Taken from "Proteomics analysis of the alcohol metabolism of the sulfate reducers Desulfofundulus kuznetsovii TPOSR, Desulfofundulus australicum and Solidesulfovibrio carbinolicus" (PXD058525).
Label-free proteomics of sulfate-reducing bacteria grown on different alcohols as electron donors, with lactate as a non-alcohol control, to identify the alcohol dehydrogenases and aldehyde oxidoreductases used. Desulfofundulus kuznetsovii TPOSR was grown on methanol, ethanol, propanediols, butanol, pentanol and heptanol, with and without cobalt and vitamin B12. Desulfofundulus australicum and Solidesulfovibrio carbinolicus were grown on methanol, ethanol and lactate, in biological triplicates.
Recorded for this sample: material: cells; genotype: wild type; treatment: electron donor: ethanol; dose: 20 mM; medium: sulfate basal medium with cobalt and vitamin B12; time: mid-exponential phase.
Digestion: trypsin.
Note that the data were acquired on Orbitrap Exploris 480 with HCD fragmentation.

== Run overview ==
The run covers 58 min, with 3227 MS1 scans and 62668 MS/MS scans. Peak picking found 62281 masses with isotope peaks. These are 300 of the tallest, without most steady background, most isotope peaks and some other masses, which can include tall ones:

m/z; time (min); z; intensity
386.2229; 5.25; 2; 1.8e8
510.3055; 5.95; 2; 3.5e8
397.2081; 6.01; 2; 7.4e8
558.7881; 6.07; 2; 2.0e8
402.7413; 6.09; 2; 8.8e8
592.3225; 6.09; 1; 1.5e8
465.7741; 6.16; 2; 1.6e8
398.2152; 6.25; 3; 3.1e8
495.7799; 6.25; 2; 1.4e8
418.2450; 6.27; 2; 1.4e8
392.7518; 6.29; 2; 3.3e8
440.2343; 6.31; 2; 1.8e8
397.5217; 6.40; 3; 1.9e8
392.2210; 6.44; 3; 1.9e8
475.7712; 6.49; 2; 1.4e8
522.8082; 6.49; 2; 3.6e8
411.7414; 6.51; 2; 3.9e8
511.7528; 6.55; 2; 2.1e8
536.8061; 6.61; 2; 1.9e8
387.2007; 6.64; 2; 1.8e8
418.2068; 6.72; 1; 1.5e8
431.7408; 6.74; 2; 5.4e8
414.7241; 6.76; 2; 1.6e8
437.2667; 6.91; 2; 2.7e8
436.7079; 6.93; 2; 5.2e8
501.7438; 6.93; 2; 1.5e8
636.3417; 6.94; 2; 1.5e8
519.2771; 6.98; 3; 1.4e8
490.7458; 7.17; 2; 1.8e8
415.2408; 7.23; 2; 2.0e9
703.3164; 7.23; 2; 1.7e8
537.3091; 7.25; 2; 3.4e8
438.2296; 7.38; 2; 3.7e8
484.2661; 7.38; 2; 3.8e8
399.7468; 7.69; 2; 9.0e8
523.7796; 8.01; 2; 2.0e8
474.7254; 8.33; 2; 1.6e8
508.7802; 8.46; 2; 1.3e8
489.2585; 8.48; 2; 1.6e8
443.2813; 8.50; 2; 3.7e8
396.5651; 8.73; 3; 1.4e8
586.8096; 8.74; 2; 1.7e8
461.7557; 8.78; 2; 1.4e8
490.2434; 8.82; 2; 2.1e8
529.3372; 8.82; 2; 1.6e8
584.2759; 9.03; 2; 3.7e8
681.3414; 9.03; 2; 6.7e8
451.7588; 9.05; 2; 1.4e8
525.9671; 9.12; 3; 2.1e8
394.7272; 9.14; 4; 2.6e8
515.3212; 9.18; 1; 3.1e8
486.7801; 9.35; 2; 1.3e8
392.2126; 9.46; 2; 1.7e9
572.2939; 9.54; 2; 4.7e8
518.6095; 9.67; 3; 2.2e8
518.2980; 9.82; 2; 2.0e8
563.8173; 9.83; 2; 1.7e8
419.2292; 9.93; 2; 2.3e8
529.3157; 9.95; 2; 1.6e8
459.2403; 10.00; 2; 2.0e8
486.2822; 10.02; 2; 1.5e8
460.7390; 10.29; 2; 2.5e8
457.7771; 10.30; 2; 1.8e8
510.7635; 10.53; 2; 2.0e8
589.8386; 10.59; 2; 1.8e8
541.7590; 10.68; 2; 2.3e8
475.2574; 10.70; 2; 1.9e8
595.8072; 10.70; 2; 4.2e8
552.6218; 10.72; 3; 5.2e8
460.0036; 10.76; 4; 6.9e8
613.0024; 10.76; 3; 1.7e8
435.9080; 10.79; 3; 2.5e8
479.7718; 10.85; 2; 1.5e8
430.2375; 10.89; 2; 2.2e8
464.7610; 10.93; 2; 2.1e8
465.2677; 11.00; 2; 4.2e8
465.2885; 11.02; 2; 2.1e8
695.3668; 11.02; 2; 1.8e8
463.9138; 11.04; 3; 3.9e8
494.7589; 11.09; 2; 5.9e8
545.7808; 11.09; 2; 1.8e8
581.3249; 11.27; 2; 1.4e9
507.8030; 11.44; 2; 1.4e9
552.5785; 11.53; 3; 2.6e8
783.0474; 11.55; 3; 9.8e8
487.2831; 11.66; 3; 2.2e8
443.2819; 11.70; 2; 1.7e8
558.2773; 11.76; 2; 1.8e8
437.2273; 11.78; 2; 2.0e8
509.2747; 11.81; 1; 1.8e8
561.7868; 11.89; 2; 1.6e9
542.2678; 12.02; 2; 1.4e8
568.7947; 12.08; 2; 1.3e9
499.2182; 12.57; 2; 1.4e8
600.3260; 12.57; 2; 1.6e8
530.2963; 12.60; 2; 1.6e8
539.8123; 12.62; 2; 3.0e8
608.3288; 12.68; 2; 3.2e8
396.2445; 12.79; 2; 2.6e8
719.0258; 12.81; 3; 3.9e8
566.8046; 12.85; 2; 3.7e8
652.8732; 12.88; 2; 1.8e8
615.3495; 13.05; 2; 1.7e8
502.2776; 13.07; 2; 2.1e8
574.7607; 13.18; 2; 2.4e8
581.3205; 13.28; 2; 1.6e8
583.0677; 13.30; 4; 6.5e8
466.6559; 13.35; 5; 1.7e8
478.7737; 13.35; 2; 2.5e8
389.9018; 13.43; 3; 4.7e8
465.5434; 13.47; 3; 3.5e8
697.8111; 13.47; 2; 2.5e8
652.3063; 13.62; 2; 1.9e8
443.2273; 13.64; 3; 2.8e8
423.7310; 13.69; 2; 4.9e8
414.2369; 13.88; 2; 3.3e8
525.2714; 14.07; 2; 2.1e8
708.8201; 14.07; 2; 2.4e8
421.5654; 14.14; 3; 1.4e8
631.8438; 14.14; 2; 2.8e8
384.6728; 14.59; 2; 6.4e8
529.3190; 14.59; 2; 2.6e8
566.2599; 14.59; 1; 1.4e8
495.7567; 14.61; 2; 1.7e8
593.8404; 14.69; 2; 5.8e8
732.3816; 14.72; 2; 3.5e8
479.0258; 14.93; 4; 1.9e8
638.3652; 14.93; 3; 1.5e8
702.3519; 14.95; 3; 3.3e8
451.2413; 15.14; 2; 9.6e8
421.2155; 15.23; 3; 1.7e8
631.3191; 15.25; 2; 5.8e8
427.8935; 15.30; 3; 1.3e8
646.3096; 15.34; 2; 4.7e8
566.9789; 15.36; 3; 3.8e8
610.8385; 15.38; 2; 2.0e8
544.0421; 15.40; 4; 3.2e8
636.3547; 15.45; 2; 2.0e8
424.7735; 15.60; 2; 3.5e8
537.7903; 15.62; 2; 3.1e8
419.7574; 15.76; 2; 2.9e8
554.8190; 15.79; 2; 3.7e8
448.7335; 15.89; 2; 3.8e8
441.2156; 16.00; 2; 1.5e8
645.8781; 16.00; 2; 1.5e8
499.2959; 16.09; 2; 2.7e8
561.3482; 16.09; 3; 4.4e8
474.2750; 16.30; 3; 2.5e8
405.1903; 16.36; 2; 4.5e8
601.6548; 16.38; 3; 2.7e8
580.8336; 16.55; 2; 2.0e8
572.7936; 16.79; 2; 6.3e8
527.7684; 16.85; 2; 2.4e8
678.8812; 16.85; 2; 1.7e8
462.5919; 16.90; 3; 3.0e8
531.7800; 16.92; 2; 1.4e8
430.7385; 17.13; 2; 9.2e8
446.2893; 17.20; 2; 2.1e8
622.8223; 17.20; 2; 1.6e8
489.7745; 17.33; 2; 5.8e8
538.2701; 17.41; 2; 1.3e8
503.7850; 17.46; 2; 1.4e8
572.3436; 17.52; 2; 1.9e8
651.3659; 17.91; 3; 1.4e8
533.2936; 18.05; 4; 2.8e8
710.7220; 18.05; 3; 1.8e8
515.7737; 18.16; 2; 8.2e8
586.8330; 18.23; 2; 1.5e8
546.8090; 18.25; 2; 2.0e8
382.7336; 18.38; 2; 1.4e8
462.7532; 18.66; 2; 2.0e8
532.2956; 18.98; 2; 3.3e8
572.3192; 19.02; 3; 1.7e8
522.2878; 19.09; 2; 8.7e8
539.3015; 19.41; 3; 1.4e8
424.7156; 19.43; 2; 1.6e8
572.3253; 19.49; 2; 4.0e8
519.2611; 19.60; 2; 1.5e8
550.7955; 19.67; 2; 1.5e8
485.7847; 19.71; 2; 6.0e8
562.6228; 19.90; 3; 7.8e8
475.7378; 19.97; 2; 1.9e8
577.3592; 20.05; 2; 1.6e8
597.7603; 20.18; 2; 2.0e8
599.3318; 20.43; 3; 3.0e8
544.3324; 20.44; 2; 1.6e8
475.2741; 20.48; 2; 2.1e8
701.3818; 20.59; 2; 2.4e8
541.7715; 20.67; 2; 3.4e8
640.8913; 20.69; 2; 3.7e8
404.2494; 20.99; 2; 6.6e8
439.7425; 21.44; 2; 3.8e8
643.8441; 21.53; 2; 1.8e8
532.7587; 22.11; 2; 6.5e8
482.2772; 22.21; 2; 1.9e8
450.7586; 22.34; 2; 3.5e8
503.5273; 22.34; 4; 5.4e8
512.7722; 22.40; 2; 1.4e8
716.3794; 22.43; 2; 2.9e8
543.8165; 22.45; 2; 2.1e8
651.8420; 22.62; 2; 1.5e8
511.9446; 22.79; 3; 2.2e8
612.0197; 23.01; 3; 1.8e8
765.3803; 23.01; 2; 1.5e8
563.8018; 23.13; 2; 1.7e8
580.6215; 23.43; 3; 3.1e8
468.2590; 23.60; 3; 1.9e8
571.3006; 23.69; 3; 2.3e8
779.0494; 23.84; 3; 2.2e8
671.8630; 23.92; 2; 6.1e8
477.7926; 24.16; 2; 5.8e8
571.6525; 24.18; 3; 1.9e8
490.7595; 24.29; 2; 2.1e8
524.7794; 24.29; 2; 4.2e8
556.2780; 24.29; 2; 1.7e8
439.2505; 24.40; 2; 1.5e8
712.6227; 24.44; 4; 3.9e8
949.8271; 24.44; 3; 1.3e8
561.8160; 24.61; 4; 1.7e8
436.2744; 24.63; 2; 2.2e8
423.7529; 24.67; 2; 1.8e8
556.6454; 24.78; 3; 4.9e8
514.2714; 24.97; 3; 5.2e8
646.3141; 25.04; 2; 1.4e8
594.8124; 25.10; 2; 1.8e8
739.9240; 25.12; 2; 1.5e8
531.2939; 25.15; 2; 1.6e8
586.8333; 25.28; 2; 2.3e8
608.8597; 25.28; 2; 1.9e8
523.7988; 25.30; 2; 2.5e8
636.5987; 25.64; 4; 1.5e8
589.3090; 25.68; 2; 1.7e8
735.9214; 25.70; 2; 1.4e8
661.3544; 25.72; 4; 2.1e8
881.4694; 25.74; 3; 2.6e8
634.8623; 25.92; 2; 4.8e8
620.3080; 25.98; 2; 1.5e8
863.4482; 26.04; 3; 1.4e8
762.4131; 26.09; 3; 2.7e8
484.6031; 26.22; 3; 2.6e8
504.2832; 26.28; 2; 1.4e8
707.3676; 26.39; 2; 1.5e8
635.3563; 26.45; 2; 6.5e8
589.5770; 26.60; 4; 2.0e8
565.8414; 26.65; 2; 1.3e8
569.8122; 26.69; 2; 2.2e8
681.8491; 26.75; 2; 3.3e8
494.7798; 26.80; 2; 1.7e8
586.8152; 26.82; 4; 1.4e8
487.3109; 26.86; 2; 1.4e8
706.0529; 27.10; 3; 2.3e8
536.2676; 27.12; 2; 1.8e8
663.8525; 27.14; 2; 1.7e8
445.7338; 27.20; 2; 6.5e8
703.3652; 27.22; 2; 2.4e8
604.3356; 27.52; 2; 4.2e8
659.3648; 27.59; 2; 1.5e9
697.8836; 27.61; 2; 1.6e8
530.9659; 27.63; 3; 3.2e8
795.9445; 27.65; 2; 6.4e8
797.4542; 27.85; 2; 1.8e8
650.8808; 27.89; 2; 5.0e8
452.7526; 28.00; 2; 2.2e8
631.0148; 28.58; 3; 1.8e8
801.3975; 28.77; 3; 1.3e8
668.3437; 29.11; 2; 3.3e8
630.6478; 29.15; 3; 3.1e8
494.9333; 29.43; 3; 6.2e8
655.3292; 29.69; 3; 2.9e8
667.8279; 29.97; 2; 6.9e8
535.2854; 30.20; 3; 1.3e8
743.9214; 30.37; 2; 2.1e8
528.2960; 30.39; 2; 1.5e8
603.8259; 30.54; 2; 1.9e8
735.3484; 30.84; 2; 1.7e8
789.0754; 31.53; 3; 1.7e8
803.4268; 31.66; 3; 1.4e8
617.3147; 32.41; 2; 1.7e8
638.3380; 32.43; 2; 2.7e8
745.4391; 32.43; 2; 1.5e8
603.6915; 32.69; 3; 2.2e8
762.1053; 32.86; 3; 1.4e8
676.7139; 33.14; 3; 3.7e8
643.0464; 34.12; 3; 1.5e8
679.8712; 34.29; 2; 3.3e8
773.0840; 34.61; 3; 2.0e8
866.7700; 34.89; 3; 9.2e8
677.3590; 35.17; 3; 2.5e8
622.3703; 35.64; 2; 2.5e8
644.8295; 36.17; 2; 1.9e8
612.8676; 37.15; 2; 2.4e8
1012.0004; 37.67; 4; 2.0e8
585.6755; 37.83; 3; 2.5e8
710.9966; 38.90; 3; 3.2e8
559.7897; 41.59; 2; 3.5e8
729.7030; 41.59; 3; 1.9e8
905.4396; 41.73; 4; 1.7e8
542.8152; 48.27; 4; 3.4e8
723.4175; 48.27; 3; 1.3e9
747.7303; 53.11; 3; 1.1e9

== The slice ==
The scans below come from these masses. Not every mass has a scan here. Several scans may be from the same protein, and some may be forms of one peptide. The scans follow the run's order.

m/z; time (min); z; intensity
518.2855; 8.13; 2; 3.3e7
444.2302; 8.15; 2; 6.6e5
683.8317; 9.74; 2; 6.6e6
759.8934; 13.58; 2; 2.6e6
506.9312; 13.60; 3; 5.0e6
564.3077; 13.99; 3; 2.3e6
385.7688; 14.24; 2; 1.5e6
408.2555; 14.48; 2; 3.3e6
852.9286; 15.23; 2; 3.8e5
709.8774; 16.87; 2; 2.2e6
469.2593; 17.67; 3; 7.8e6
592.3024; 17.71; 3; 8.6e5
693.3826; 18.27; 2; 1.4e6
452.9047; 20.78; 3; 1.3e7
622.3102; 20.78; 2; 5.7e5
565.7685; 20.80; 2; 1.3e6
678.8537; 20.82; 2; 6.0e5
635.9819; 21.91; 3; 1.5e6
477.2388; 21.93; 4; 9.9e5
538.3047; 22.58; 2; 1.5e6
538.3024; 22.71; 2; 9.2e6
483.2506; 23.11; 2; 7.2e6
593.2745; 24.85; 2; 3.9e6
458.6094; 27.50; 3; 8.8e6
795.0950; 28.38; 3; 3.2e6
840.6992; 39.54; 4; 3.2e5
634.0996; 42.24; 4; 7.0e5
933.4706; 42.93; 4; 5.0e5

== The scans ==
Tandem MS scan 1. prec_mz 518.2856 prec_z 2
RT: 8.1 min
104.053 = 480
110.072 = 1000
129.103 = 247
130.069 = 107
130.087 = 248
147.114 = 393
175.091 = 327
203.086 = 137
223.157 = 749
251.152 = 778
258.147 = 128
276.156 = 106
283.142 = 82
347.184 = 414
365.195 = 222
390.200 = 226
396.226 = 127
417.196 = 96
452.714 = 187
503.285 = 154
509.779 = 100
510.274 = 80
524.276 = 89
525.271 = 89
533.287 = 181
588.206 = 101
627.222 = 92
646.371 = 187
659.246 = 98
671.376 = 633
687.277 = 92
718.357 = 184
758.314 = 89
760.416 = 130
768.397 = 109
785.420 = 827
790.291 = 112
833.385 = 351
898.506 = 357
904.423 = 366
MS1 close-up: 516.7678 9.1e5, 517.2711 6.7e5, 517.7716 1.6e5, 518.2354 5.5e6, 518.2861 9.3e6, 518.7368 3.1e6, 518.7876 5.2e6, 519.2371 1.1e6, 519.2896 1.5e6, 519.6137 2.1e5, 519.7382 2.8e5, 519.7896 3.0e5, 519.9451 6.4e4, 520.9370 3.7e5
Likeliest peptide: HLNPALNEK 99%
Ions assigned:
110.07	imm H
129.10	y1-H2O+
130.09	y1-NH3+
147.11	y1+
223.16	a2+
251.15	b2+
258.15	y2-H2O+
276.16	y2+
283.14	int. NPA
347.18	b3-H2O+
365.20	b3+
390.20	y3+
396.23	int. LNPA
503.29	y4+
525.27	int. PALNE
533.29	b5+
646.37	b6+
671.38	y6+
760.42	b7+
768.40	y7-NH3+
785.42	y7+
898.51	y8+
Further peaks fit a co-eluting peptide: MADGHDYVK (2+), giving b2+ 203.09, y4+ 524.28, b6+ 627.22, y6+ 718.36, b7+ 790.29, y7+ 833.39, y8+ 904.42

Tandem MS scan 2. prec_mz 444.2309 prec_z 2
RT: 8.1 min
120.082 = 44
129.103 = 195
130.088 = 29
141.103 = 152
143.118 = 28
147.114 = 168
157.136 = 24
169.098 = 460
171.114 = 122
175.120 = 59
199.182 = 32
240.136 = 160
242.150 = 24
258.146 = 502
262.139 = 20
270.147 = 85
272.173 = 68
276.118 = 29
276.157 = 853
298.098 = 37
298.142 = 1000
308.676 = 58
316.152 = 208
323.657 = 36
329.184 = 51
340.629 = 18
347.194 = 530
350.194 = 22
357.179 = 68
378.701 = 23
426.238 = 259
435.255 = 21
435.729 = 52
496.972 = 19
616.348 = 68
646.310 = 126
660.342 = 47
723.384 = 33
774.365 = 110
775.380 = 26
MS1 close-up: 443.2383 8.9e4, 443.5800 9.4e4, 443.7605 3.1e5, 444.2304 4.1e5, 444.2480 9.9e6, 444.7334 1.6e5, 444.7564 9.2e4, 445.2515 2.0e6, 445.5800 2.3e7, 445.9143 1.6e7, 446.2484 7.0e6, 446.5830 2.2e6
Likeliest peptide: LGAPTADDK 90%
Ions assigned:
129.10	y1-H2O+
130.09	y1-NH3+
143.12	a2+
147.11	y1+
171.11	b2+
242.15	b3+
262.14	y2+
323.66	y6++
646.31	y6+
774.37	y8+

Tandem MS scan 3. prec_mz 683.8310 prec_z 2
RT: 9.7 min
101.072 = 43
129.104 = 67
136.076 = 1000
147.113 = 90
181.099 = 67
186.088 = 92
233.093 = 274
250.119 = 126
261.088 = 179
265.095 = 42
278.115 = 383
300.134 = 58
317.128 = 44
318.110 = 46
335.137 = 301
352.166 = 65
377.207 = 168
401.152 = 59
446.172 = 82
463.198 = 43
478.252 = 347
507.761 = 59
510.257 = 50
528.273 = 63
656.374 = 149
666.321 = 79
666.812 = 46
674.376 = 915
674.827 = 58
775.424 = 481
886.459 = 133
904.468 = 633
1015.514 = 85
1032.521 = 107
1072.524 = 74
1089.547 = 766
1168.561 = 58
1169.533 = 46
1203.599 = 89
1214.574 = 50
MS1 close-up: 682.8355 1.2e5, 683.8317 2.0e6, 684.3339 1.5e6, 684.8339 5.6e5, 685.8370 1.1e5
Likeliest peptide: YNGQETPVTTEK 99%
Ions assigned:
101.07	imm Q
129.10	y1-H2O+
136.08	imm Y
147.11	y1+
186.09	int. GQ
250.12	a2+
261.09	b2-NH3+
278.12	b2+
300.13	int. NGQ
317.13	b3-H2O+
318.11	b3-NH3+
335.14	b3+
377.21	y3+
446.17	b4-NH3+
463.20	b4+
478.25	y4+
507.76	y9-H2O++
528.27	int. PVTTE
656.37	y6-H2O+
674.38	y6+
674.83	prec-H2O++
775.42	y7+
886.46	y8-H2O+
904.47	y8+
1015.51	y9-NH3+
1032.52	y9+
1072.52	y10-NH3+
1089.55	y10+
1203.60	y11+

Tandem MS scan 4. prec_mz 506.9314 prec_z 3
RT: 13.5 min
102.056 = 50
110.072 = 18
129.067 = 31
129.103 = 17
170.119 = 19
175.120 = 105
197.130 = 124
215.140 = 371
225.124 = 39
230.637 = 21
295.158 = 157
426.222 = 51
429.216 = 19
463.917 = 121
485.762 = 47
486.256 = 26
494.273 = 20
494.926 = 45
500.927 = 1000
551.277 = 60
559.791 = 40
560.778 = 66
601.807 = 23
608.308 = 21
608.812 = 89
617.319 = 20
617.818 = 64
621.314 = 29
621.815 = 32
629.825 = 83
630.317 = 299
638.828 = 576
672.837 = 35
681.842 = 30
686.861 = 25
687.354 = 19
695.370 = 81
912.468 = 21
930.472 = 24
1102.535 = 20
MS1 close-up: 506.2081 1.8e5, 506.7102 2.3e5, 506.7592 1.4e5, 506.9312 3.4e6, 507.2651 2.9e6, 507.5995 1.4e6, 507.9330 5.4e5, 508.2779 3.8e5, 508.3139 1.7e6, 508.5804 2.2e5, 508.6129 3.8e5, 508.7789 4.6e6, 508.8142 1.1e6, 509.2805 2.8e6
Likeliest peptide: EIGTMLREERER 99%
Ions assigned:
102.06	a1+
175.12	y1+
215.14	a2+
225.12	b2-H2O+
230.64	y3++
295.16	y4++
426.22	y10+++
429.22	y6-NH3++
463.92	y11+++
485.76	y7-NH3++
494.27	y7++
500.93	prec-H2O+++
551.28	y8-NH3++
559.79	y8++
601.81	y9-NH3++
608.31	b10++
629.83	y10-H2O++
630.32	y10-NH3++
638.83	y10++
672.84	b11++
686.86	y11-NH3++
695.37	y11++
912.47	b8-H2O+
930.47	b8+

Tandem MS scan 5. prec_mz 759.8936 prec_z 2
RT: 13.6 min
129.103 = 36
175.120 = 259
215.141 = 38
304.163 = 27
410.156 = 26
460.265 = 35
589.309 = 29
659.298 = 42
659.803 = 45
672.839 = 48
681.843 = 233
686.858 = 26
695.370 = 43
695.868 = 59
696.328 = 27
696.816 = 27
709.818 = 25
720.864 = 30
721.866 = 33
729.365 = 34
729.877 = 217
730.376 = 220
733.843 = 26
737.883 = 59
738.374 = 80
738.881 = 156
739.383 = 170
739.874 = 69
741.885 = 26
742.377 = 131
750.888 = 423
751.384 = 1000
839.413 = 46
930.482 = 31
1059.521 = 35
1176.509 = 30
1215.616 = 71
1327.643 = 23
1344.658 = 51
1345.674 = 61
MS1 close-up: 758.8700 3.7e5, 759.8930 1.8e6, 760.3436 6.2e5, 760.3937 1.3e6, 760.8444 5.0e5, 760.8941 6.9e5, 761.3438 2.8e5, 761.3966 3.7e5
Same neutral mass as scan 4, at another charge and at about the same time. Recurring here: that scan's b8+, b11++, y1+ and y11++.
Likeliest peptide: EIGTMLREERER 90%
Ions assigned:
175.12	y1+
215.14	a2+
304.16	y2+
460.27	y3+
589.31	y4+
672.84	b11++
686.86	y11-NH3++
695.37	y11++
695.87	y11++ M+1
750.89	prec-H2O++
751.38	prec-NH3++
930.48	b8+
1059.52	b9+
1215.62	b10+
1327.64	b11-NH3+
1344.66	b11+

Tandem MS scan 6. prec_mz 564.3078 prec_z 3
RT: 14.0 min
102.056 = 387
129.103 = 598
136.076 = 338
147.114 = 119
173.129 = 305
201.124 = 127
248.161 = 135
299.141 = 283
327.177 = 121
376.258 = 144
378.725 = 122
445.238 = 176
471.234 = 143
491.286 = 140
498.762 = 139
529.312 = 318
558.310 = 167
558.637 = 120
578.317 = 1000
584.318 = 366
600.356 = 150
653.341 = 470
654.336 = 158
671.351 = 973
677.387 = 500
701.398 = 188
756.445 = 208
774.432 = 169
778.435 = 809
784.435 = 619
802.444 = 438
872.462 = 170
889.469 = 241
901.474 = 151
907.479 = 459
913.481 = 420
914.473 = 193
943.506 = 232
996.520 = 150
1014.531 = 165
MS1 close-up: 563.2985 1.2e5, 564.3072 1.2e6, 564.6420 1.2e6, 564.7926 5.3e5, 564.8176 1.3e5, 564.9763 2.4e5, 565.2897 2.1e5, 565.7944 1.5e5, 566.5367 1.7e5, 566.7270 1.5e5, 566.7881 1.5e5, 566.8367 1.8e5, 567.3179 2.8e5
Likeliest peptide: ERQGLSLETVSDKTK 99%
Ions assigned:
102.06	a1+
129.10	y1-H2O+
147.11	y1+
173.13	int. LS-CO
201.12	int. LS
248.16	y2+
327.18	b6-H2O++
376.26	y3+
445.24	y8-H2O++
471.23	b4+
491.29	y4+
498.76	b9-H2O++
558.64	prec-NH3+++
578.32	y5+
584.32	b5+
653.34	b6-H2O+
671.35	b6+
677.39	y6+
756.45	a7+
778.44	y7+
784.44	b7+
889.47	y8-H2O+
907.48	y8+
913.48	b8+
996.52	b9-H2O+
1014.53	b9+

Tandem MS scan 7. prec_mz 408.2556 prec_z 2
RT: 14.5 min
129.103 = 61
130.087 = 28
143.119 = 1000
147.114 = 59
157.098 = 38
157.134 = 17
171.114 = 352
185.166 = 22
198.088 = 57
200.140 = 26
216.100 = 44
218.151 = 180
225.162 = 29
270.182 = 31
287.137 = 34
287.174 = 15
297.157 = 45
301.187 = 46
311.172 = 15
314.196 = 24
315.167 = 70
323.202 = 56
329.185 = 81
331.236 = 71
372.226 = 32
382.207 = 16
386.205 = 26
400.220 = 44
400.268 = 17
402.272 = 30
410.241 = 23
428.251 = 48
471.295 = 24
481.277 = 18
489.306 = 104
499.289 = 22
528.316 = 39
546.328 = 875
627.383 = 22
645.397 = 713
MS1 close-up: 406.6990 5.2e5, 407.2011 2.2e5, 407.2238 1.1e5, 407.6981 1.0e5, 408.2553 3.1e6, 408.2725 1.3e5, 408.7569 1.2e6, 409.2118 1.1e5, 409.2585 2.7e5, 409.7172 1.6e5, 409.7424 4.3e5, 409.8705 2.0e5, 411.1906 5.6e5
Likeliest peptide: GLVGSAIAK 99%
Ions assigned:
129.10	y1-H2O+
130.09	y1-NH3+
143.12	a2+
147.11	y1+
157.10	int. VG
171.11	b2+
198.09	int. GSA-H2O
200.14	y2-H2O+
216.10	int. GSA
218.15	y2+
270.18	b3+
314.20	y7-H2O++
315.17	int. VGSA
323.20	y7++
329.19	int. GSAI
331.24	y3+
402.27	y4+
471.30	y5-H2O+
489.31	y5+
528.32	y6-H2O+
546.33	y6+
627.38	y7-H2O+
645.40	y7+

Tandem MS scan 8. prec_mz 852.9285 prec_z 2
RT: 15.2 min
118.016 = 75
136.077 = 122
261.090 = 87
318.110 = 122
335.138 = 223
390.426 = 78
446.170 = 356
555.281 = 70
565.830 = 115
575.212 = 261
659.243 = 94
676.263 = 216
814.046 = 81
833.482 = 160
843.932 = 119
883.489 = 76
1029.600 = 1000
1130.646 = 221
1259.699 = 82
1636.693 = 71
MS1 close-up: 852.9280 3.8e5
Likeliest peptide: YN(-17.03)GQETPVTTEKGAVK 30% / YNGQ(-17.03)ETPVTTEKGAVK 5%
Ions assigned under the best match:
136.08	imm Y
261.09	b2+
318.11	b3+
446.17	b4+
565.83	y11++
575.21	b5+
659.24	b6-NH3+
676.26	b6+
833.48	y8+
843.93	prec-H2O++
1029.60	y10+
1130.65	y11+
1259.70	y12+

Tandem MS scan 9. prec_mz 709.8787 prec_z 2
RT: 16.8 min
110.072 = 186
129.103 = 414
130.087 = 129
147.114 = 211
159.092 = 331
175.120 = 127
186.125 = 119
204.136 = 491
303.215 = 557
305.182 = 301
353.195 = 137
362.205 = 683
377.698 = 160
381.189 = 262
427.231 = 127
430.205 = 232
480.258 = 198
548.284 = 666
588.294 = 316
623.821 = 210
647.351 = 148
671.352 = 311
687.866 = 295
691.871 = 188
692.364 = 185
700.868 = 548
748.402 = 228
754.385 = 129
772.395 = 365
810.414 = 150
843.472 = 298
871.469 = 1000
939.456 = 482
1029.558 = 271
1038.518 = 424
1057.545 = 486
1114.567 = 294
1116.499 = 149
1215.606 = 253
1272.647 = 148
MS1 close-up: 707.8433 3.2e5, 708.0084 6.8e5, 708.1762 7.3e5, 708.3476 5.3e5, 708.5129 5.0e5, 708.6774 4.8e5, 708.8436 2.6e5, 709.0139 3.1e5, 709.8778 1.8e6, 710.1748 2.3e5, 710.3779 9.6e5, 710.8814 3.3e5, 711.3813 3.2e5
Likeliest peptide: TRGDAAVTVWGTGK 99%
Ions assigned:
129.10	y1-H2O+
130.09	y1-NH3+
147.11	y1+
159.09	imm W
186.13	y2-H2O+
204.14	y2+
305.18	y3+
362.21	y4+
377.70	b8-H2O++
427.23	b9-H2O++
430.21	b4+
548.28	y5+
647.35	y6+
671.35	b7+
700.87	prec-H2O++
748.40	y7+
754.39	b8-H2O+
772.40	b8+
843.47	a9+
871.47	b9+
1057.55	b10+
1114.57	b11+
1215.61	b12+
1272.65	b13+

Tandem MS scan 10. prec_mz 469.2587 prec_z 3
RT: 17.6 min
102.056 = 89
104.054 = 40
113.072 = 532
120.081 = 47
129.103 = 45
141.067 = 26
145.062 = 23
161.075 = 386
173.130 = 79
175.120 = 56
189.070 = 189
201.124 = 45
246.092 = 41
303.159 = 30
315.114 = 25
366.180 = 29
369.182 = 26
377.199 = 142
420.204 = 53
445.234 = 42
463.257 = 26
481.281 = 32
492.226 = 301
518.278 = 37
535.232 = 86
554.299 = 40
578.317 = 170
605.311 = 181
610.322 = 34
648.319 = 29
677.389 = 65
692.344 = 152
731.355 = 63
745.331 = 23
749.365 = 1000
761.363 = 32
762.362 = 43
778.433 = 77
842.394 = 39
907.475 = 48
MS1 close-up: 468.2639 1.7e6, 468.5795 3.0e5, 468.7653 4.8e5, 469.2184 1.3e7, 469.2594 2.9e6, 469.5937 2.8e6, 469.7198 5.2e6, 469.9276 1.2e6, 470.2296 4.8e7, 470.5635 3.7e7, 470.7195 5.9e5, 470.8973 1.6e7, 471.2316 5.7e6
Relative to scan 6, the neutral mass is about 285.15 Da lighter. The peaks in common include that scan's y5+, y6+, y7+ and y8+.
Likeliest peptide: QGLSLETVSDKTK 90%
Ions assigned:
102.06	imm E
129.10	y1-H2O+
369.18	b4-NH3+
445.23	y8-H2O++
463.26	prec-H2O+++
481.28	b5-H2O+
554.30	y10++
578.32	y5+
610.32	b6-H2O+
677.39	y6+
778.43	y7+
907.48	y8+
Further peaks fit a co-eluting peptide: GMGSIDAMR (2+), giving y1+ 175.12, b2+ 189.07, b3+ 246.09, y3+ 377.20, y4+ 492.23, y5+ 605.31, y6+ 692.34, y7+ 749.37

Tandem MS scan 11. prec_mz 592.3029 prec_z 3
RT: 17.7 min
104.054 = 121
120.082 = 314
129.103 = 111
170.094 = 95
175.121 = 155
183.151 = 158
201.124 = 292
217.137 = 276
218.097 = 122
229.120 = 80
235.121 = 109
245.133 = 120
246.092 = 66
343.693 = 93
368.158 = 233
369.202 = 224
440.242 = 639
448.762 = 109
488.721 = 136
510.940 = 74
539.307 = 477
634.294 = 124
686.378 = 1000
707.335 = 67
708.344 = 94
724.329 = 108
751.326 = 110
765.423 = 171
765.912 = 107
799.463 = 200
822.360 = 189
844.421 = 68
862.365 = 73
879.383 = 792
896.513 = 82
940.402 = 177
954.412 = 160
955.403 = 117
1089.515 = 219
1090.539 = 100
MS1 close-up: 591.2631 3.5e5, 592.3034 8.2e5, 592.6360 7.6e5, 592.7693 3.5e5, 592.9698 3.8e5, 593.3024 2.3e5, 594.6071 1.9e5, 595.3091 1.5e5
Likeliest peptide: NMPHEAAAGPIFVAGHR 99%
Ions assigned:
104.05	imm M
120.08	imm F
175.12	y1+
218.10	a2+
235.12	int. PH
246.09	b2+
343.69	y6++
369.20	y3+
440.24	y4+
448.76	y8++
488.72	b10++
539.31	y5+
686.38	y6+
751.33	b7+
799.46	y7+
822.36	b8+
862.37	b9-NH3+
879.38	b9+
896.51	y8+
1089.52	b11+

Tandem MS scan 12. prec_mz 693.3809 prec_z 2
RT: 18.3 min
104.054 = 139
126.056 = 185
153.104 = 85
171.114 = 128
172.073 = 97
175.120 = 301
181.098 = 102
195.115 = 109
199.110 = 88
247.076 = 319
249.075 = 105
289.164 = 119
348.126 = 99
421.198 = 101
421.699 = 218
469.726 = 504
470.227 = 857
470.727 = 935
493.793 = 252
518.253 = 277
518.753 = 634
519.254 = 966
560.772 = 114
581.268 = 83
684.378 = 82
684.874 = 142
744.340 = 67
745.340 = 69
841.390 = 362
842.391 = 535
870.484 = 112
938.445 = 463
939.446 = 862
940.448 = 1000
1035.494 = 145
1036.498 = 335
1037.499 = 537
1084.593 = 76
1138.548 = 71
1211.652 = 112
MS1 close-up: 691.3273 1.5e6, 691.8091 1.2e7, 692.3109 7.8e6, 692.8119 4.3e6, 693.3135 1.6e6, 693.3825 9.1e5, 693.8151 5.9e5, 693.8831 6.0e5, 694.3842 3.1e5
Likeliest peptide: GNLDVTRENVLR 35%
Ions assigned:
172.07	b2+
175.12	y1+
493.79	y8++
684.38	prec-H2O++
684.87	prec-NH3++
870.48	y7-NH3+
1084.59	y9-NH3+
1211.65	b11+

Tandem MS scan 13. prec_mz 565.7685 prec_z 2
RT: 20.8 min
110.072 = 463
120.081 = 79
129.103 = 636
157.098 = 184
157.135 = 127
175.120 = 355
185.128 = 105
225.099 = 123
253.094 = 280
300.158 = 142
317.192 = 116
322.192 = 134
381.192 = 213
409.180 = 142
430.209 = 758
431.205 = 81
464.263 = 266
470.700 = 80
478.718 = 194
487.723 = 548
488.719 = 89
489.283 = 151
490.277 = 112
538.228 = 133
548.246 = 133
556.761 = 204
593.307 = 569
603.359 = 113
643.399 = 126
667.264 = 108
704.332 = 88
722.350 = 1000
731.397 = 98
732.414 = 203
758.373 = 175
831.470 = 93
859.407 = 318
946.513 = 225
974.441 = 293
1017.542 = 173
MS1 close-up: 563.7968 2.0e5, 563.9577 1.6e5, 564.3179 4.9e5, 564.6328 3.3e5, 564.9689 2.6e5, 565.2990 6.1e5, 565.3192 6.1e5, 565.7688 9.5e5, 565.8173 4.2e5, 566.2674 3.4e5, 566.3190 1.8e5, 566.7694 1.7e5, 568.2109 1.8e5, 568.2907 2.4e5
Likeliest peptide: GVDHEEFAAR 99%
Ions assigned:
110.07	imm H
120.08	imm F
129.10	a2+
157.10	b2+
175.12	y1+
225.10	int. DH-CO
253.09	int. DH
317.19	y3+
430.21	y7++
464.26	y4+
487.72	y8++
538.23	b5+
556.76	prec-H2O++
593.31	y5+
722.35	y6+
859.41	y7+
974.44	y8+

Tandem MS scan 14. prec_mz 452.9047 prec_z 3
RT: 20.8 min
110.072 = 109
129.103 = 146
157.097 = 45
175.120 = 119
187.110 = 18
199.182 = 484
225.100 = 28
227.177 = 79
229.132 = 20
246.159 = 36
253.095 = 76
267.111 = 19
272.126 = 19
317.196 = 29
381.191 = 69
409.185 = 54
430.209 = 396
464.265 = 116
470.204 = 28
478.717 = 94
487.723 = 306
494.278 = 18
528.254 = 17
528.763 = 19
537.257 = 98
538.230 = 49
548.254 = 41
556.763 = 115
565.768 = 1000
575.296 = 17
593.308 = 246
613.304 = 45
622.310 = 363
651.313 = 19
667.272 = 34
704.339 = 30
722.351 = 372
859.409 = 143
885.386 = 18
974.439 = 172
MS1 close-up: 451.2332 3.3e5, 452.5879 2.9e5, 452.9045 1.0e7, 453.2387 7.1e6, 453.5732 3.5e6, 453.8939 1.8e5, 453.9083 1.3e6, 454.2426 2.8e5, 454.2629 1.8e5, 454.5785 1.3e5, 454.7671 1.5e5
Against scan 13, the neutral mass is about 226.17 Da heavier. The two peak together, so the shorter may have broken off the longer in the ion source. Recurring here: scan 13's y3+, y4+, y5+, y6+, y7+, y7++, y8+ and y8++.
Likeliest peptide: LLGVDHEEFAAR 99%
Ions assigned:
110.07	imm H
129.10	int. GV-CO
157.10	int. GV
175.12	y1+
199.18	a2+
225.10	int. DH-CO
227.18	b2+
229.13	y2-NH3+
246.16	y2+
253.10	int. DH
267.11	int. HE
272.13	int. GVD
317.20	y3+
409.19	int. GVDH
430.21	y7++
464.27	y4+
478.72	y8-H2O++
487.72	y8++
528.25	y9-H2O++
537.26	y9++
556.76	y10-H2O++
565.77	y10++
575.30	y5-H2O+
593.31	y5+
613.30	y11-H2O++
622.31	y11++
704.34	y6-H2O+
722.35	y6+
859.41	y7+
974.44	y8+

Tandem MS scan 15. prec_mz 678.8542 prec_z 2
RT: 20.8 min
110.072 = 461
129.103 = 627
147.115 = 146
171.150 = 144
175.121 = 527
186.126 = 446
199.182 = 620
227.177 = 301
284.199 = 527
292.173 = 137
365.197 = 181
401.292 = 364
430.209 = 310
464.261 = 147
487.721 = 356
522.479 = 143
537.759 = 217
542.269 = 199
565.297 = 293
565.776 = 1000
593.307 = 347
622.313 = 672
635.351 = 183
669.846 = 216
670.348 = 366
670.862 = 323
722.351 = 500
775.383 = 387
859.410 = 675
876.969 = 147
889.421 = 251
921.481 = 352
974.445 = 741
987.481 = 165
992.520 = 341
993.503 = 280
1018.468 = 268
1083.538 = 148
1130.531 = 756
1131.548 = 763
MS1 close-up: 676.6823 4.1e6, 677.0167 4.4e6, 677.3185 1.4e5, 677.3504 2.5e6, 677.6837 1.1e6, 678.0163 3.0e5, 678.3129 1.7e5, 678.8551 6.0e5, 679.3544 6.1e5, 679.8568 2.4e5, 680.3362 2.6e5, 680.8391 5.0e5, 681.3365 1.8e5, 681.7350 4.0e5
Same neutral mass as scan 14, at another charge and at about the same time. Shared peaks include that scan's y5+, y6+, y7+, y7++, y8+, y8++, y10++ and y11++.
Likeliest peptide: LLGVDHEEFAAR 99%
Ions assigned:
110.07	imm H
175.12	y1+
199.18	a2+
227.18	b2+
284.20	b3+
430.21	y7++
464.26	y4+
487.72	y8++
565.78	y10++
593.31	y5+
622.31	y11++
635.35	b6+
669.85	prec-H2O++
670.35	prec-NH3++
722.35	y6+
859.41	y7+
974.45	y8+
1130.53	y10+

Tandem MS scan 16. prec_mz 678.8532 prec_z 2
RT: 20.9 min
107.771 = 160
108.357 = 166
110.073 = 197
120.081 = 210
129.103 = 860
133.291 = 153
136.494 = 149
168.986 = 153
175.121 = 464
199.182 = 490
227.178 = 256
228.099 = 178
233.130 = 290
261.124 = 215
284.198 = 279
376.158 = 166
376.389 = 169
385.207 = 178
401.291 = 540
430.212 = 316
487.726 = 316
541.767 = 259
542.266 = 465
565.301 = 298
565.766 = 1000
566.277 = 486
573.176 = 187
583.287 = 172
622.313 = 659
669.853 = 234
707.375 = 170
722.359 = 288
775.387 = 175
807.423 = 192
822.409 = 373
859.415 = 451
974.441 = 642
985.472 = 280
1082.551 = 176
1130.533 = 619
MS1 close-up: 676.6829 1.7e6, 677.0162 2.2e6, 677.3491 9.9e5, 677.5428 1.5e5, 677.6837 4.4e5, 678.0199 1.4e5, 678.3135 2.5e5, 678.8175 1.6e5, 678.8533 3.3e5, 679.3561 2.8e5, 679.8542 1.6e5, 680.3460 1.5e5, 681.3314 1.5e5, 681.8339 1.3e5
Same neutral mass as scan 14, at another charge and at about the same time. Recurring here: scan 14's y1+, y6+, y7+, y7++, y8+, y8++, y10++ and y11++.
Likeliest peptide: LLGVDHEEFAAR 99%
Ions assigned:
110.07	imm H
120.08	imm F
175.12	y1+
199.18	a2+
227.18	b2+
284.20	b3+
430.21	y7++
487.73	y8++
565.77	y10++
622.31	y11++
669.85	prec-H2O++
722.36	y6+
859.42	y7+
974.44	y8+
1130.53	y10+

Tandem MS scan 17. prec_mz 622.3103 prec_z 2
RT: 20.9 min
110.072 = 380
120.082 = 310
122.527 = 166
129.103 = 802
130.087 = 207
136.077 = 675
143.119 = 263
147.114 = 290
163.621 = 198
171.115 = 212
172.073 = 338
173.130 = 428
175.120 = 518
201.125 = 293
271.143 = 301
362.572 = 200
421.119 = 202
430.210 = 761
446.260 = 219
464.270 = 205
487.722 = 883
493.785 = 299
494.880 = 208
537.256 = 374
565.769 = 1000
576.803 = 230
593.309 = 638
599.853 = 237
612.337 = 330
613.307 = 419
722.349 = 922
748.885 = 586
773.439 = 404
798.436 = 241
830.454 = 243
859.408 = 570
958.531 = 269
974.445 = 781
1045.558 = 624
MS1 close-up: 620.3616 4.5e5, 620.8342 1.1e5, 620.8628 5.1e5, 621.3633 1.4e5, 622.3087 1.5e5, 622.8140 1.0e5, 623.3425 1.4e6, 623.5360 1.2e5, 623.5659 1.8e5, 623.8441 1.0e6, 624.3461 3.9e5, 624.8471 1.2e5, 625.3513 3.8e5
Relative to scan 13, the neutral mass is about 113.08 Da heavier. The two peak together, so the shorter may have broken off the longer in the ion source. Recurring here: scan 13's y1+, y4+, y5+, y6+, y7+, y7++, y8+ and y8++.
Likeliest peptide: LGVDHEEFAAR 99%
Ions assigned:
110.07	imm H
120.08	imm F
143.12	a2+
171.12	b2+
175.12	y1+
430.21	y7++
464.27	y4+
487.72	y8++
537.26	y9++
565.77	y10++
593.31	y5+
613.31	prec-H2O++
722.35	y6+
859.41	y7+
974.45	y8+

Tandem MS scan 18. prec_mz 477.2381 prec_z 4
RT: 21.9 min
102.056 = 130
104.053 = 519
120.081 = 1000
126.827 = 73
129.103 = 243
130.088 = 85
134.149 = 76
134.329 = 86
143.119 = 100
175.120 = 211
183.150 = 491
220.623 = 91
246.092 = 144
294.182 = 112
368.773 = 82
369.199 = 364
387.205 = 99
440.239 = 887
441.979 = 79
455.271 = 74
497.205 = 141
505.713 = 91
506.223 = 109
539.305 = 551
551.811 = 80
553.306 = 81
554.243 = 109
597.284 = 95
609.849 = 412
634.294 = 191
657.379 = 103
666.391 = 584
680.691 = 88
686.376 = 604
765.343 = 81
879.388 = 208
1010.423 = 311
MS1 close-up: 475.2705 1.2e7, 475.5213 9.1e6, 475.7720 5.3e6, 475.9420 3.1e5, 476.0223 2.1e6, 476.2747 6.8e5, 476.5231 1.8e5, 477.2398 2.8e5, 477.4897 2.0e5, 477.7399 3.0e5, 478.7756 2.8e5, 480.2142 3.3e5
Against scan 11, this peptide measures about 131.04 Da heavier. The peaks in common include scan 11's y1+, y3+, y4+, y5+ and y6+. Moved by the same mass, divided by the ion's charge: that scan's b9+ to 1010.42 (b10+ here), b10++ to 554.24 (b11++ here).
Likeliest peptide: MNMPHEAAAGPIFVAGHR 90%
Ions assigned:
102.06	imm E
104.05	imm M
120.08	imm F
175.12	y1+
220.62	y4++
246.09	b2+
369.20	y3+
440.24	y4+
497.21	b10-NH3++
505.71	b10++
539.31	y5+
554.24	b11++
686.38	y6+
1010.42	b10+

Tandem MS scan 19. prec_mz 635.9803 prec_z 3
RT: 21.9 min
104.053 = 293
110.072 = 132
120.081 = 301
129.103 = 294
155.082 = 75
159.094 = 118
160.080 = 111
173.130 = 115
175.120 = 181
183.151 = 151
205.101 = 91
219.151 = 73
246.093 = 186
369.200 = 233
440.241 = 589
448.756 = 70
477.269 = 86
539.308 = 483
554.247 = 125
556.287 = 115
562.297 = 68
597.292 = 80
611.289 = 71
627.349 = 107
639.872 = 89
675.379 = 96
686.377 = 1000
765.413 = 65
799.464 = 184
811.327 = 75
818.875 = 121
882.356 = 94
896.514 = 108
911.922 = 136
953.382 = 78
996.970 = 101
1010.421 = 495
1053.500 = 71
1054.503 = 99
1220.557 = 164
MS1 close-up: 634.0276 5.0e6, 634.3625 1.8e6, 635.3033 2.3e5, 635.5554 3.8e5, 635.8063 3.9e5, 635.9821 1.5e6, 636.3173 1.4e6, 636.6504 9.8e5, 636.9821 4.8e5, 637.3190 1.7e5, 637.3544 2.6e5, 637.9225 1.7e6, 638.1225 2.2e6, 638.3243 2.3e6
Same neutral mass as scan 18, in a different charge state and at about the same time. The peaks in common include that scan's b2+, b10+, b11++, y1+, y3+, y4+, y5+ and y6+.
Likeliest peptide: MNMPHEAAAGPIFVAGHR 99%
Ions assigned:
104.05	imm M
110.07	imm H
120.08	imm F
155.08	int. GP
175.12	y1+
246.09	b2+
369.20	y3+
440.24	y4+
448.76	y8++
477.27	y9++
539.31	y5+
554.25	b11++
686.38	y6+
765.41	y15++
799.46	y7+
811.33	b7+
882.36	b8+
896.51	y8+
953.38	b9+
1010.42	b10+
1220.56	b12+

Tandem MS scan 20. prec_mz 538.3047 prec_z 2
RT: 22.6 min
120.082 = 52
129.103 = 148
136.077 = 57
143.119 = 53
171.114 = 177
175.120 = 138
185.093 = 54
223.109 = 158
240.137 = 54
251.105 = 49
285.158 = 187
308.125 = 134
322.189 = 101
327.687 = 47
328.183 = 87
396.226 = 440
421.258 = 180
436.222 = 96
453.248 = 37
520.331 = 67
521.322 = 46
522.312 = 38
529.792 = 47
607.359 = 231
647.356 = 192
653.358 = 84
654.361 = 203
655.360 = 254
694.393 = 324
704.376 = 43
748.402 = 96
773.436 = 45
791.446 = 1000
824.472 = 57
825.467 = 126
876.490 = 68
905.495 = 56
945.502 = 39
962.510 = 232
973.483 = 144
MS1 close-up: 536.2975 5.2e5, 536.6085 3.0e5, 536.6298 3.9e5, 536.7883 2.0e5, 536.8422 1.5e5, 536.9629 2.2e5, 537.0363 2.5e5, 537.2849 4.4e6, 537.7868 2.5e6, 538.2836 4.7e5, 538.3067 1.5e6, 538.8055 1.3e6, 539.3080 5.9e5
Likeliest peptide: LGNPSSVVFR 99%
Ions assigned:
120.08	imm F
143.12	a2+
171.11	b2+
175.12	y1+
185.09	int. PS
285.16	b3+
322.19	y2+
396.23	y7++
421.26	y3+
453.25	y8++
520.33	y4+
529.79	prec-NH3++
607.36	y5+
694.39	y6+
773.44	y7-H2O+
791.45	y7+
905.50	y8+
962.51	y9+

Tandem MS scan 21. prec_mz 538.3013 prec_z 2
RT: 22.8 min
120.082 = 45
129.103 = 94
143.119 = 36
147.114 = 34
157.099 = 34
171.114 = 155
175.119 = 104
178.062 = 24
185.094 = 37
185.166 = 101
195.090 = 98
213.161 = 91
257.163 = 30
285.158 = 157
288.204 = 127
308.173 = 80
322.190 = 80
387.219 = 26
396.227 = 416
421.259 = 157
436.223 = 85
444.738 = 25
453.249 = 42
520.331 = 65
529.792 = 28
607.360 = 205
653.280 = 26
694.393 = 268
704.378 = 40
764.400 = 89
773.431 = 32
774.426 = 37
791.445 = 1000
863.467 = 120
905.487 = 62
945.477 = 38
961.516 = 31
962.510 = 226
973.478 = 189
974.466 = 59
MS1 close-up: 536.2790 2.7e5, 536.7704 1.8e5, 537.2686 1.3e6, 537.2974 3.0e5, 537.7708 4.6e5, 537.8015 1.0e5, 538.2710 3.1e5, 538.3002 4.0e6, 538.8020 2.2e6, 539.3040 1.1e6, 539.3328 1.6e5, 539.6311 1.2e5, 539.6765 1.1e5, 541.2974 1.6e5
Same precursor as scan 20 and at about the same time. Recurring here: that scan's y4+, y5+, y6+, y7+, y7++, y8+, y8++ and y9+.
Likeliest peptide: LGNPSSVVFR 99%
Ions assigned:
120.08	imm F
143.12	a2+
157.10	int. PS-CO
171.11	b2+
175.12	y1+
185.09	int. PS
257.16	a3+
285.16	b3+
322.19	y2+
387.22	y7-H2O++
396.23	y7++
421.26	y3+
444.74	y8-NH3++
453.25	y8++
520.33	y4+
529.79	prec-NH3++
607.36	y5+
694.39	y6+
773.43	y7-H2O+
774.43	y7-NH3+
791.45	y7+
905.49	y8+
945.48	y9-NH3+
962.51	y9+

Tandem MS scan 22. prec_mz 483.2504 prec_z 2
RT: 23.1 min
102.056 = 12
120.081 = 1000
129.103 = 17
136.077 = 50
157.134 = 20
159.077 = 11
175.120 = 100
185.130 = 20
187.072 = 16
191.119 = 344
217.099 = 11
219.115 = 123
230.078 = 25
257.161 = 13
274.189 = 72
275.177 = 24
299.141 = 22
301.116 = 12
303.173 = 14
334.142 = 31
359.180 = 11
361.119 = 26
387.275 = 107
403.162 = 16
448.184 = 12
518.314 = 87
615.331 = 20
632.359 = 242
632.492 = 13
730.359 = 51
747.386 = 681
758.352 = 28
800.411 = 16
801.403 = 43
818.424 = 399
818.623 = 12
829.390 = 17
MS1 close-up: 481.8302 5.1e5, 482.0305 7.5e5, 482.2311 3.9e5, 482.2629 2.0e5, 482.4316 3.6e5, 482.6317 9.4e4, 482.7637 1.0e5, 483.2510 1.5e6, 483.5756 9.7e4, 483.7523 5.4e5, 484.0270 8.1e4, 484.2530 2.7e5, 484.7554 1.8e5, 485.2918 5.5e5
Likeliest peptide: FADNMLVR 99%
Ions assigned:
120.08	imm F
159.08	int. AD-CO
175.12	y1+
187.07	int. AD
191.12	a2+
219.12	b2+
230.08	int. DN
257.16	y2-NH3+
274.19	y2+
301.12	int. ADN
334.14	b3+
359.18	int. NML
361.12	int. DNM
387.28	y3+
448.18	b4+
518.31	y4+
615.33	y5-NH3+
632.36	y5+
730.36	y6-NH3+
747.39	y6+
800.41	y7-H2O+
801.40	y7-NH3+
818.42	y7+

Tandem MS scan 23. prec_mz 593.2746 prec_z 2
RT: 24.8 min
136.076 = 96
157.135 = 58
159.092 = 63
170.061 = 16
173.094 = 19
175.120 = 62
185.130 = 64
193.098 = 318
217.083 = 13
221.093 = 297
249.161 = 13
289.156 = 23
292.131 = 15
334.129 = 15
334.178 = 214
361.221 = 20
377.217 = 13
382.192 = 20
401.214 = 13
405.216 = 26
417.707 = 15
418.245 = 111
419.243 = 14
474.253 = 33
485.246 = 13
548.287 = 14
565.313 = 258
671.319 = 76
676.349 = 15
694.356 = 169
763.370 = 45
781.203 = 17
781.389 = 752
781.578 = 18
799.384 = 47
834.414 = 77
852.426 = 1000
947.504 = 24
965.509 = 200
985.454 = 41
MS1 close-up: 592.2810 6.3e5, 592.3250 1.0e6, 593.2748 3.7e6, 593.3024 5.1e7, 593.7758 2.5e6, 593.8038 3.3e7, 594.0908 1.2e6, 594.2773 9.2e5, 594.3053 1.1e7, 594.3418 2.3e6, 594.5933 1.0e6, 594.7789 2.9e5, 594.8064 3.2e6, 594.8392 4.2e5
Likeliest peptide: AEWQGEFYR 90%
Ions assigned:
136.08	imm Y
159.09	imm W
173.09	a2+
175.12	y1+
485.25	y3+
671.32	y5+
799.38	y6+
985.45	y7+
Further peaks fit a co-eluting peptide: GYIASEFGSVR (2+), giving b2+ 221.09, b3+ 334.18, y3+ 361.22, b4+ 405.22, y4+ 418.25, y5+ 565.31, y6+ 694.36, y7+ 781.39, y8+ 852.43, y9+ 965.51

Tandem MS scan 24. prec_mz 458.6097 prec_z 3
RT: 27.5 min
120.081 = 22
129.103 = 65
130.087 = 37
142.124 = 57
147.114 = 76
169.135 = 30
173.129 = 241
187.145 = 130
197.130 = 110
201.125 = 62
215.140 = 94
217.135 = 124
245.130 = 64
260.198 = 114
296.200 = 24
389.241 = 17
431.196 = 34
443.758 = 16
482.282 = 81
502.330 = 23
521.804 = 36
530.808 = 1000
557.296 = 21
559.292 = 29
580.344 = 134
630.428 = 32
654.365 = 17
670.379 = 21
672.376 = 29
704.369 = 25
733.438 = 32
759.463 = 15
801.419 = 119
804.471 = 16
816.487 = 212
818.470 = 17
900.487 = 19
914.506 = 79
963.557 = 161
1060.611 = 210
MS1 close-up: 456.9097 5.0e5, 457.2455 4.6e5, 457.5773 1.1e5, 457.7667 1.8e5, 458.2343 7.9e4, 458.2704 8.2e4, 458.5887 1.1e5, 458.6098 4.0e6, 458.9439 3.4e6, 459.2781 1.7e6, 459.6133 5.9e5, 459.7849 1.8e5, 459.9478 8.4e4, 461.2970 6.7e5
Likeliest peptide: ITVPFGEKIEIK 99%
Ions assigned:
120.08	imm F
129.10	y1-H2O+
130.09	y1-NH3+
147.11	y1+
173.13	int. TV-CO
187.15	a2+
197.13	b2-H2O+
201.13	int. TV
215.14	b2+
217.14	int. PF-CO
245.13	int. PF
260.20	y2+
296.20	b3-H2O+
389.24	y3+
431.20	int. PFGE
482.28	y8++
502.33	y4+
521.80	y9-H2O++
530.81	y9++
559.29	int. PFGEK
580.34	y10++
630.43	y5+
672.38	int. PFGEKI
759.46	y6+
816.49	y7+
963.56	y8+
1060.61	y9+

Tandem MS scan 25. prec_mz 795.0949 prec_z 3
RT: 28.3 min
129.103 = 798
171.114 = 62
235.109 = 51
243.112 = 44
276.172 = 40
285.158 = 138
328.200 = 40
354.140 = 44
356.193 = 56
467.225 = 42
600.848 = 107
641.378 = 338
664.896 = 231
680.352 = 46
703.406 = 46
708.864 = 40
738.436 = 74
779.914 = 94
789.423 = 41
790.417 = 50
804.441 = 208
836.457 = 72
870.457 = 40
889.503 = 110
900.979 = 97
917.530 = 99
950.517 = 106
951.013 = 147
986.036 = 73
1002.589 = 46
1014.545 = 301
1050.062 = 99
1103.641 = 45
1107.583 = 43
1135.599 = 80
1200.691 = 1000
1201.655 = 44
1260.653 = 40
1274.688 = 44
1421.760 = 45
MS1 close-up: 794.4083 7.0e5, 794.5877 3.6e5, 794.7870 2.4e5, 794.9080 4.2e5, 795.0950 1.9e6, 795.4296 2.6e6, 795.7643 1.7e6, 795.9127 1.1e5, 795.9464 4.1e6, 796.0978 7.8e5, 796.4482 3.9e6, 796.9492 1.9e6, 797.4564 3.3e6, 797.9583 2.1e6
Likeliest peptide: LGNAGAVEIHFDNKLYPLQAGR 99%
Ions assigned:
171.11	b2+
243.11	int. GNA
285.16	b3+
328.20	a4+
356.19	b4+
467.23	b6-NH3+
641.38	y6+
779.91	y13++
789.42	prec-NH3+++
790.42	b15++
804.44	y7+
836.46	y14++
900.98	y15++
917.53	y8+
950.52	y16++
951.01	y16++ M+1
986.04	y17++
1014.55	y18++
1050.06	y19++
1135.60	y21++
1274.69	y11+
1421.76	y12+
Further peaks fit a co-eluting peptide: DFKPTLSVTAAELAK (2+), giving y7+ 703.41, y9+ 889.50, y10+ 1002.59, y11+ 1103.64, y12+ 1200.69, b12+ 1260.65

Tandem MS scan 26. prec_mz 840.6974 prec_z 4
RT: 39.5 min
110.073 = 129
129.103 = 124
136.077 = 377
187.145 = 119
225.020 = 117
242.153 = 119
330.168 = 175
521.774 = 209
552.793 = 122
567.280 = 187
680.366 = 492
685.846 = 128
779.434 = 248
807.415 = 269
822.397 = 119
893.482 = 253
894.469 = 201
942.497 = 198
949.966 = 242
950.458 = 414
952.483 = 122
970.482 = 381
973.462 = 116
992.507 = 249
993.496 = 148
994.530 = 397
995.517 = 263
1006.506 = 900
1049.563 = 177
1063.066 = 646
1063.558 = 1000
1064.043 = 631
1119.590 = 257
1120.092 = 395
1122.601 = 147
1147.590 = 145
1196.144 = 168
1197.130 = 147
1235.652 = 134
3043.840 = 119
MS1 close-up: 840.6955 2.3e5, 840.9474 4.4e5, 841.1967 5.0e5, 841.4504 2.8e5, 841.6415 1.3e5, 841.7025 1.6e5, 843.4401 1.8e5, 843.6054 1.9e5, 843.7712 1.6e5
Likeliest peptide: VGGIHANSAYPADFIRDNLLIQTNVIDAAYK 90%
Ions assigned:
110.07	imm H
129.10	a2+
136.08	imm Y
242.15	int. IQ
552.79	y10-H2O++
567.28	y5+
680.37	y6+
779.43	y7+
807.42	b9+
893.48	y8+
942.50	y25+++
949.97	b18++
952.48	b10-H2O+
970.48	b10+
994.53	y9+
1006.51	b19++
1049.56	y28+++
1063.07	b20++
1063.56	b20++ M+1
1119.59	b21++
1120.09	b21++ M+1
1122.60	y10+
1235.65	y11+

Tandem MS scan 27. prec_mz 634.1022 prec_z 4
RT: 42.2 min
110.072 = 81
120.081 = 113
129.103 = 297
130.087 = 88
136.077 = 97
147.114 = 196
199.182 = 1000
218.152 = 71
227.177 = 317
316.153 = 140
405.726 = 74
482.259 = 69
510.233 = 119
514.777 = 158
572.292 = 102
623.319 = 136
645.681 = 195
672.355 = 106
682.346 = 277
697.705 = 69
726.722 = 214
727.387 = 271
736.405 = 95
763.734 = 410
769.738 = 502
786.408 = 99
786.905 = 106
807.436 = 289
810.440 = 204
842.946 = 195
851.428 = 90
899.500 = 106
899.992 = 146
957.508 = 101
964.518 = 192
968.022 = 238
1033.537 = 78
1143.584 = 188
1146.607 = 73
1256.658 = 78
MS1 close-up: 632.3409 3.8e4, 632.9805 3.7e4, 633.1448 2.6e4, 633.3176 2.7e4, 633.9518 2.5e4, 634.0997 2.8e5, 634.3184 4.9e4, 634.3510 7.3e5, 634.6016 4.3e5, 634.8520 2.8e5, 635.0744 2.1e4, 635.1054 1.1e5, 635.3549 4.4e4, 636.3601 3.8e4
Likeliest peptide: LLESGVHLIDISIDAFKAETYAK 90%
Ions assigned:
110.07	imm H
120.08	imm F
129.10	y1-H2O+
130.09	y1-NH3+
136.08	imm Y
147.11	y1+
199.18	a2+
218.15	y2+
227.18	b2+
316.15	int. DIS
405.73	y7++
482.26	y4+
514.78	y9++
572.29	y10++
645.68	y17+++
672.36	y12++
682.35	y6+
697.71	y19+++
726.72	y20+++
736.41	b7+
769.74	y21+++
786.41	y14++
786.91	y14++ M+1
807.44	y22+++
810.44	y7+
842.95	y15++
899.50	y16++
957.51	y8+
968.02	y17++
1143.58	y10+
1256.66	y11+

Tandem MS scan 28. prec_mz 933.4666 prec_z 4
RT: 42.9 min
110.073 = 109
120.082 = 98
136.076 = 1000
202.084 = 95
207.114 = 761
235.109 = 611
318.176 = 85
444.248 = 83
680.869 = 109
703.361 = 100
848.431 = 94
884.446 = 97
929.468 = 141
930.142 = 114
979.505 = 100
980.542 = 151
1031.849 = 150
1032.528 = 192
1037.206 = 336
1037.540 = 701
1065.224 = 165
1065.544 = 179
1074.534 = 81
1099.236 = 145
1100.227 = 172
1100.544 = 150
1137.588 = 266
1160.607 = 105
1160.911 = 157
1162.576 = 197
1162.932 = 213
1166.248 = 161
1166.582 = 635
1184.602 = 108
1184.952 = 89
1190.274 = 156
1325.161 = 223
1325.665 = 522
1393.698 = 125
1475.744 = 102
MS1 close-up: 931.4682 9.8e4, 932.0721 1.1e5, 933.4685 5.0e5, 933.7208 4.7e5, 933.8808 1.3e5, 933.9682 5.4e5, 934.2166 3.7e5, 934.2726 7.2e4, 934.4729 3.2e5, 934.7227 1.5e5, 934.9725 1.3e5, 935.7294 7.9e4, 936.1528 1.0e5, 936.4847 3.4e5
Likeliest peptide: YASNGEPLLHPNGYEMIQAAVDHSGVFVTLTTNGK 90%
Ions assigned:
110.07	imm H
120.08	imm F
136.08	imm Y
202.08	int. SN
207.11	a2+
235.11	b2+
318.18	y3+
680.87	y13++
929.47	y26+++
979.51	y19++
980.54	y9+
1037.21	y29+++
1037.54	y29+++ M+1
1099.24	y31+++
1100.54	y21-H2O++
1162.58	b11-NH3+
1166.25	y33+++
1166.58	y33+++ M+1
1325.16	y25++
1325.67	y25++ M+1
1393.70	y26++
1475.74	y14+

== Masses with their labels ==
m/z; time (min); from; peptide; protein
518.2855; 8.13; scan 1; HLNPALNEK; Radical SAM protein (A0A4P6HQR8)
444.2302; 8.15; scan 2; LGAPTADDK; DUF4115 domain-containing protein (A0A4P6HNC2)
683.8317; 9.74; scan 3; YNGQETPVTTEK; DUF4115 domain-containing protein (A0A4P6HNC2)
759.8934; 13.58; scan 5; EIGTMLREERER; DUF4115 domain-containing protein (A0A4P6HNC2)
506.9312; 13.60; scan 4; EIGTMLREERER; DUF4115 domain-containing protein (A0A4P6HNC2)
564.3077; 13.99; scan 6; ERQGLSLETVSDKTK; DUF4115 domain-containing protein (A0A4P6HNC2)
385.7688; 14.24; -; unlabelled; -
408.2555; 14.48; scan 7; GLVGSAIAK; fcl
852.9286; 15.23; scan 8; YN(-17.03)GQETPVTTEKGAVK (only a guess); DUF4115 domain-containing protein (A0A4P6HNC2), if the peptide is right
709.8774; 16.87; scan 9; TRGDAAVTVWGTGK; fcl
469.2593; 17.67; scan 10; QGLSLETVSDKTK; DUF4115 domain-containing protein (A0A4P6HNC2)
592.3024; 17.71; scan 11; NMPHEAAAGPIFVAGHR; fcl
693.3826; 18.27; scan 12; GNLDVTRENVLR (only a guess); Radical SAM protein (A0A4P6HQR8), if the peptide is right
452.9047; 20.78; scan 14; LLGVDHEEFAAR; DUF4115 domain-containing protein (A0A4P6HNC2)
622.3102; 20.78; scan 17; LGVDHEEFAAR; DUF4115 domain-containing protein (A0A4P6HNC2)
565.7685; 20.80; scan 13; GVDHEEFAAR; DUF4115 domain-containing protein (A0A4P6HNC2)
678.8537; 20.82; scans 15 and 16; LLGVDHEEFAAR; DUF4115 domain-containing protein (A0A4P6HNC2)
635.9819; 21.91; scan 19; MNMPHEAAAGPIFVAGHR; fcl
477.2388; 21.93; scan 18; MNMPHEAAAGPIFVAGHR; fcl
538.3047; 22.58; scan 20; LGNPSSVVFR; DUF4115 domain-containing protein (A0A4P6HNC2)
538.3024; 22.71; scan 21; LGNPSSVVFR; DUF4115 domain-containing protein (A0A4P6HNC2)
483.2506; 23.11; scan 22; FADNMLVR; DUF4115 domain-containing protein (A0A4P6HNC2)
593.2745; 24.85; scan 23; AEWQGEFYR; Radical SAM protein (A0A4P6HQR8)
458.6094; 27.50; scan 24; ITVPFGEKIEIK; DUF4115 domain-containing protein (A0A4P6HNC2)
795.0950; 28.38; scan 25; LGNAGAVEIHFDNKLYPLQAGR; DUF4115 domain-containing protein (A0A4P6HNC2)
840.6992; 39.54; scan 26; VGGIHANSAYPADFIRDNLLIQTNVIDAAYK; fcl
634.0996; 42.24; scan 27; LLESGVHLIDISIDAFKAETYAK; Radical SAM protein (A0A4P6HQR8)
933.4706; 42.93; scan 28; YASNGEPLLHPNGYEMIQAAVDHSGVFVTLTTNGK; Radical SAM protein (A0A4P6HQR8)

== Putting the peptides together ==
- Scans 1, 23, 27 and 28: 4 peptides of Radical SAM protein (C3Y92_20075, A0A4P6HQR8, Solidesulfovibrio carbinolicus). These scans cover residues 29-37, 55-89, 99-121 and 249-257 of its 308 residues. Scan 12 may belong here too.
- Scans 2, 3, 4, 5, 6, 10, 13, 14, 15, 16, 17, 20, 21, 22, 24 and 25: 12 peptides of DUF4115 domain-containing protein (C3Y92_09955, A0A4P6HNC2, Solidesulfovibrio carbinolicus). These scans cover residues 5-29, 62-73, 219-227, 310-339 and 440-473 of its 483 residues. Scan 8 may belong here too.
- Scans 7, 9, 11, 18, 19 and 26: 5 peptides of GDP-L-fucose synthase (fcl, A0A4P6HH43, Solidesulfovibrio carbinolicus). These scans cover residues 1-27, 71-101 and 198-211 of its 318 residues.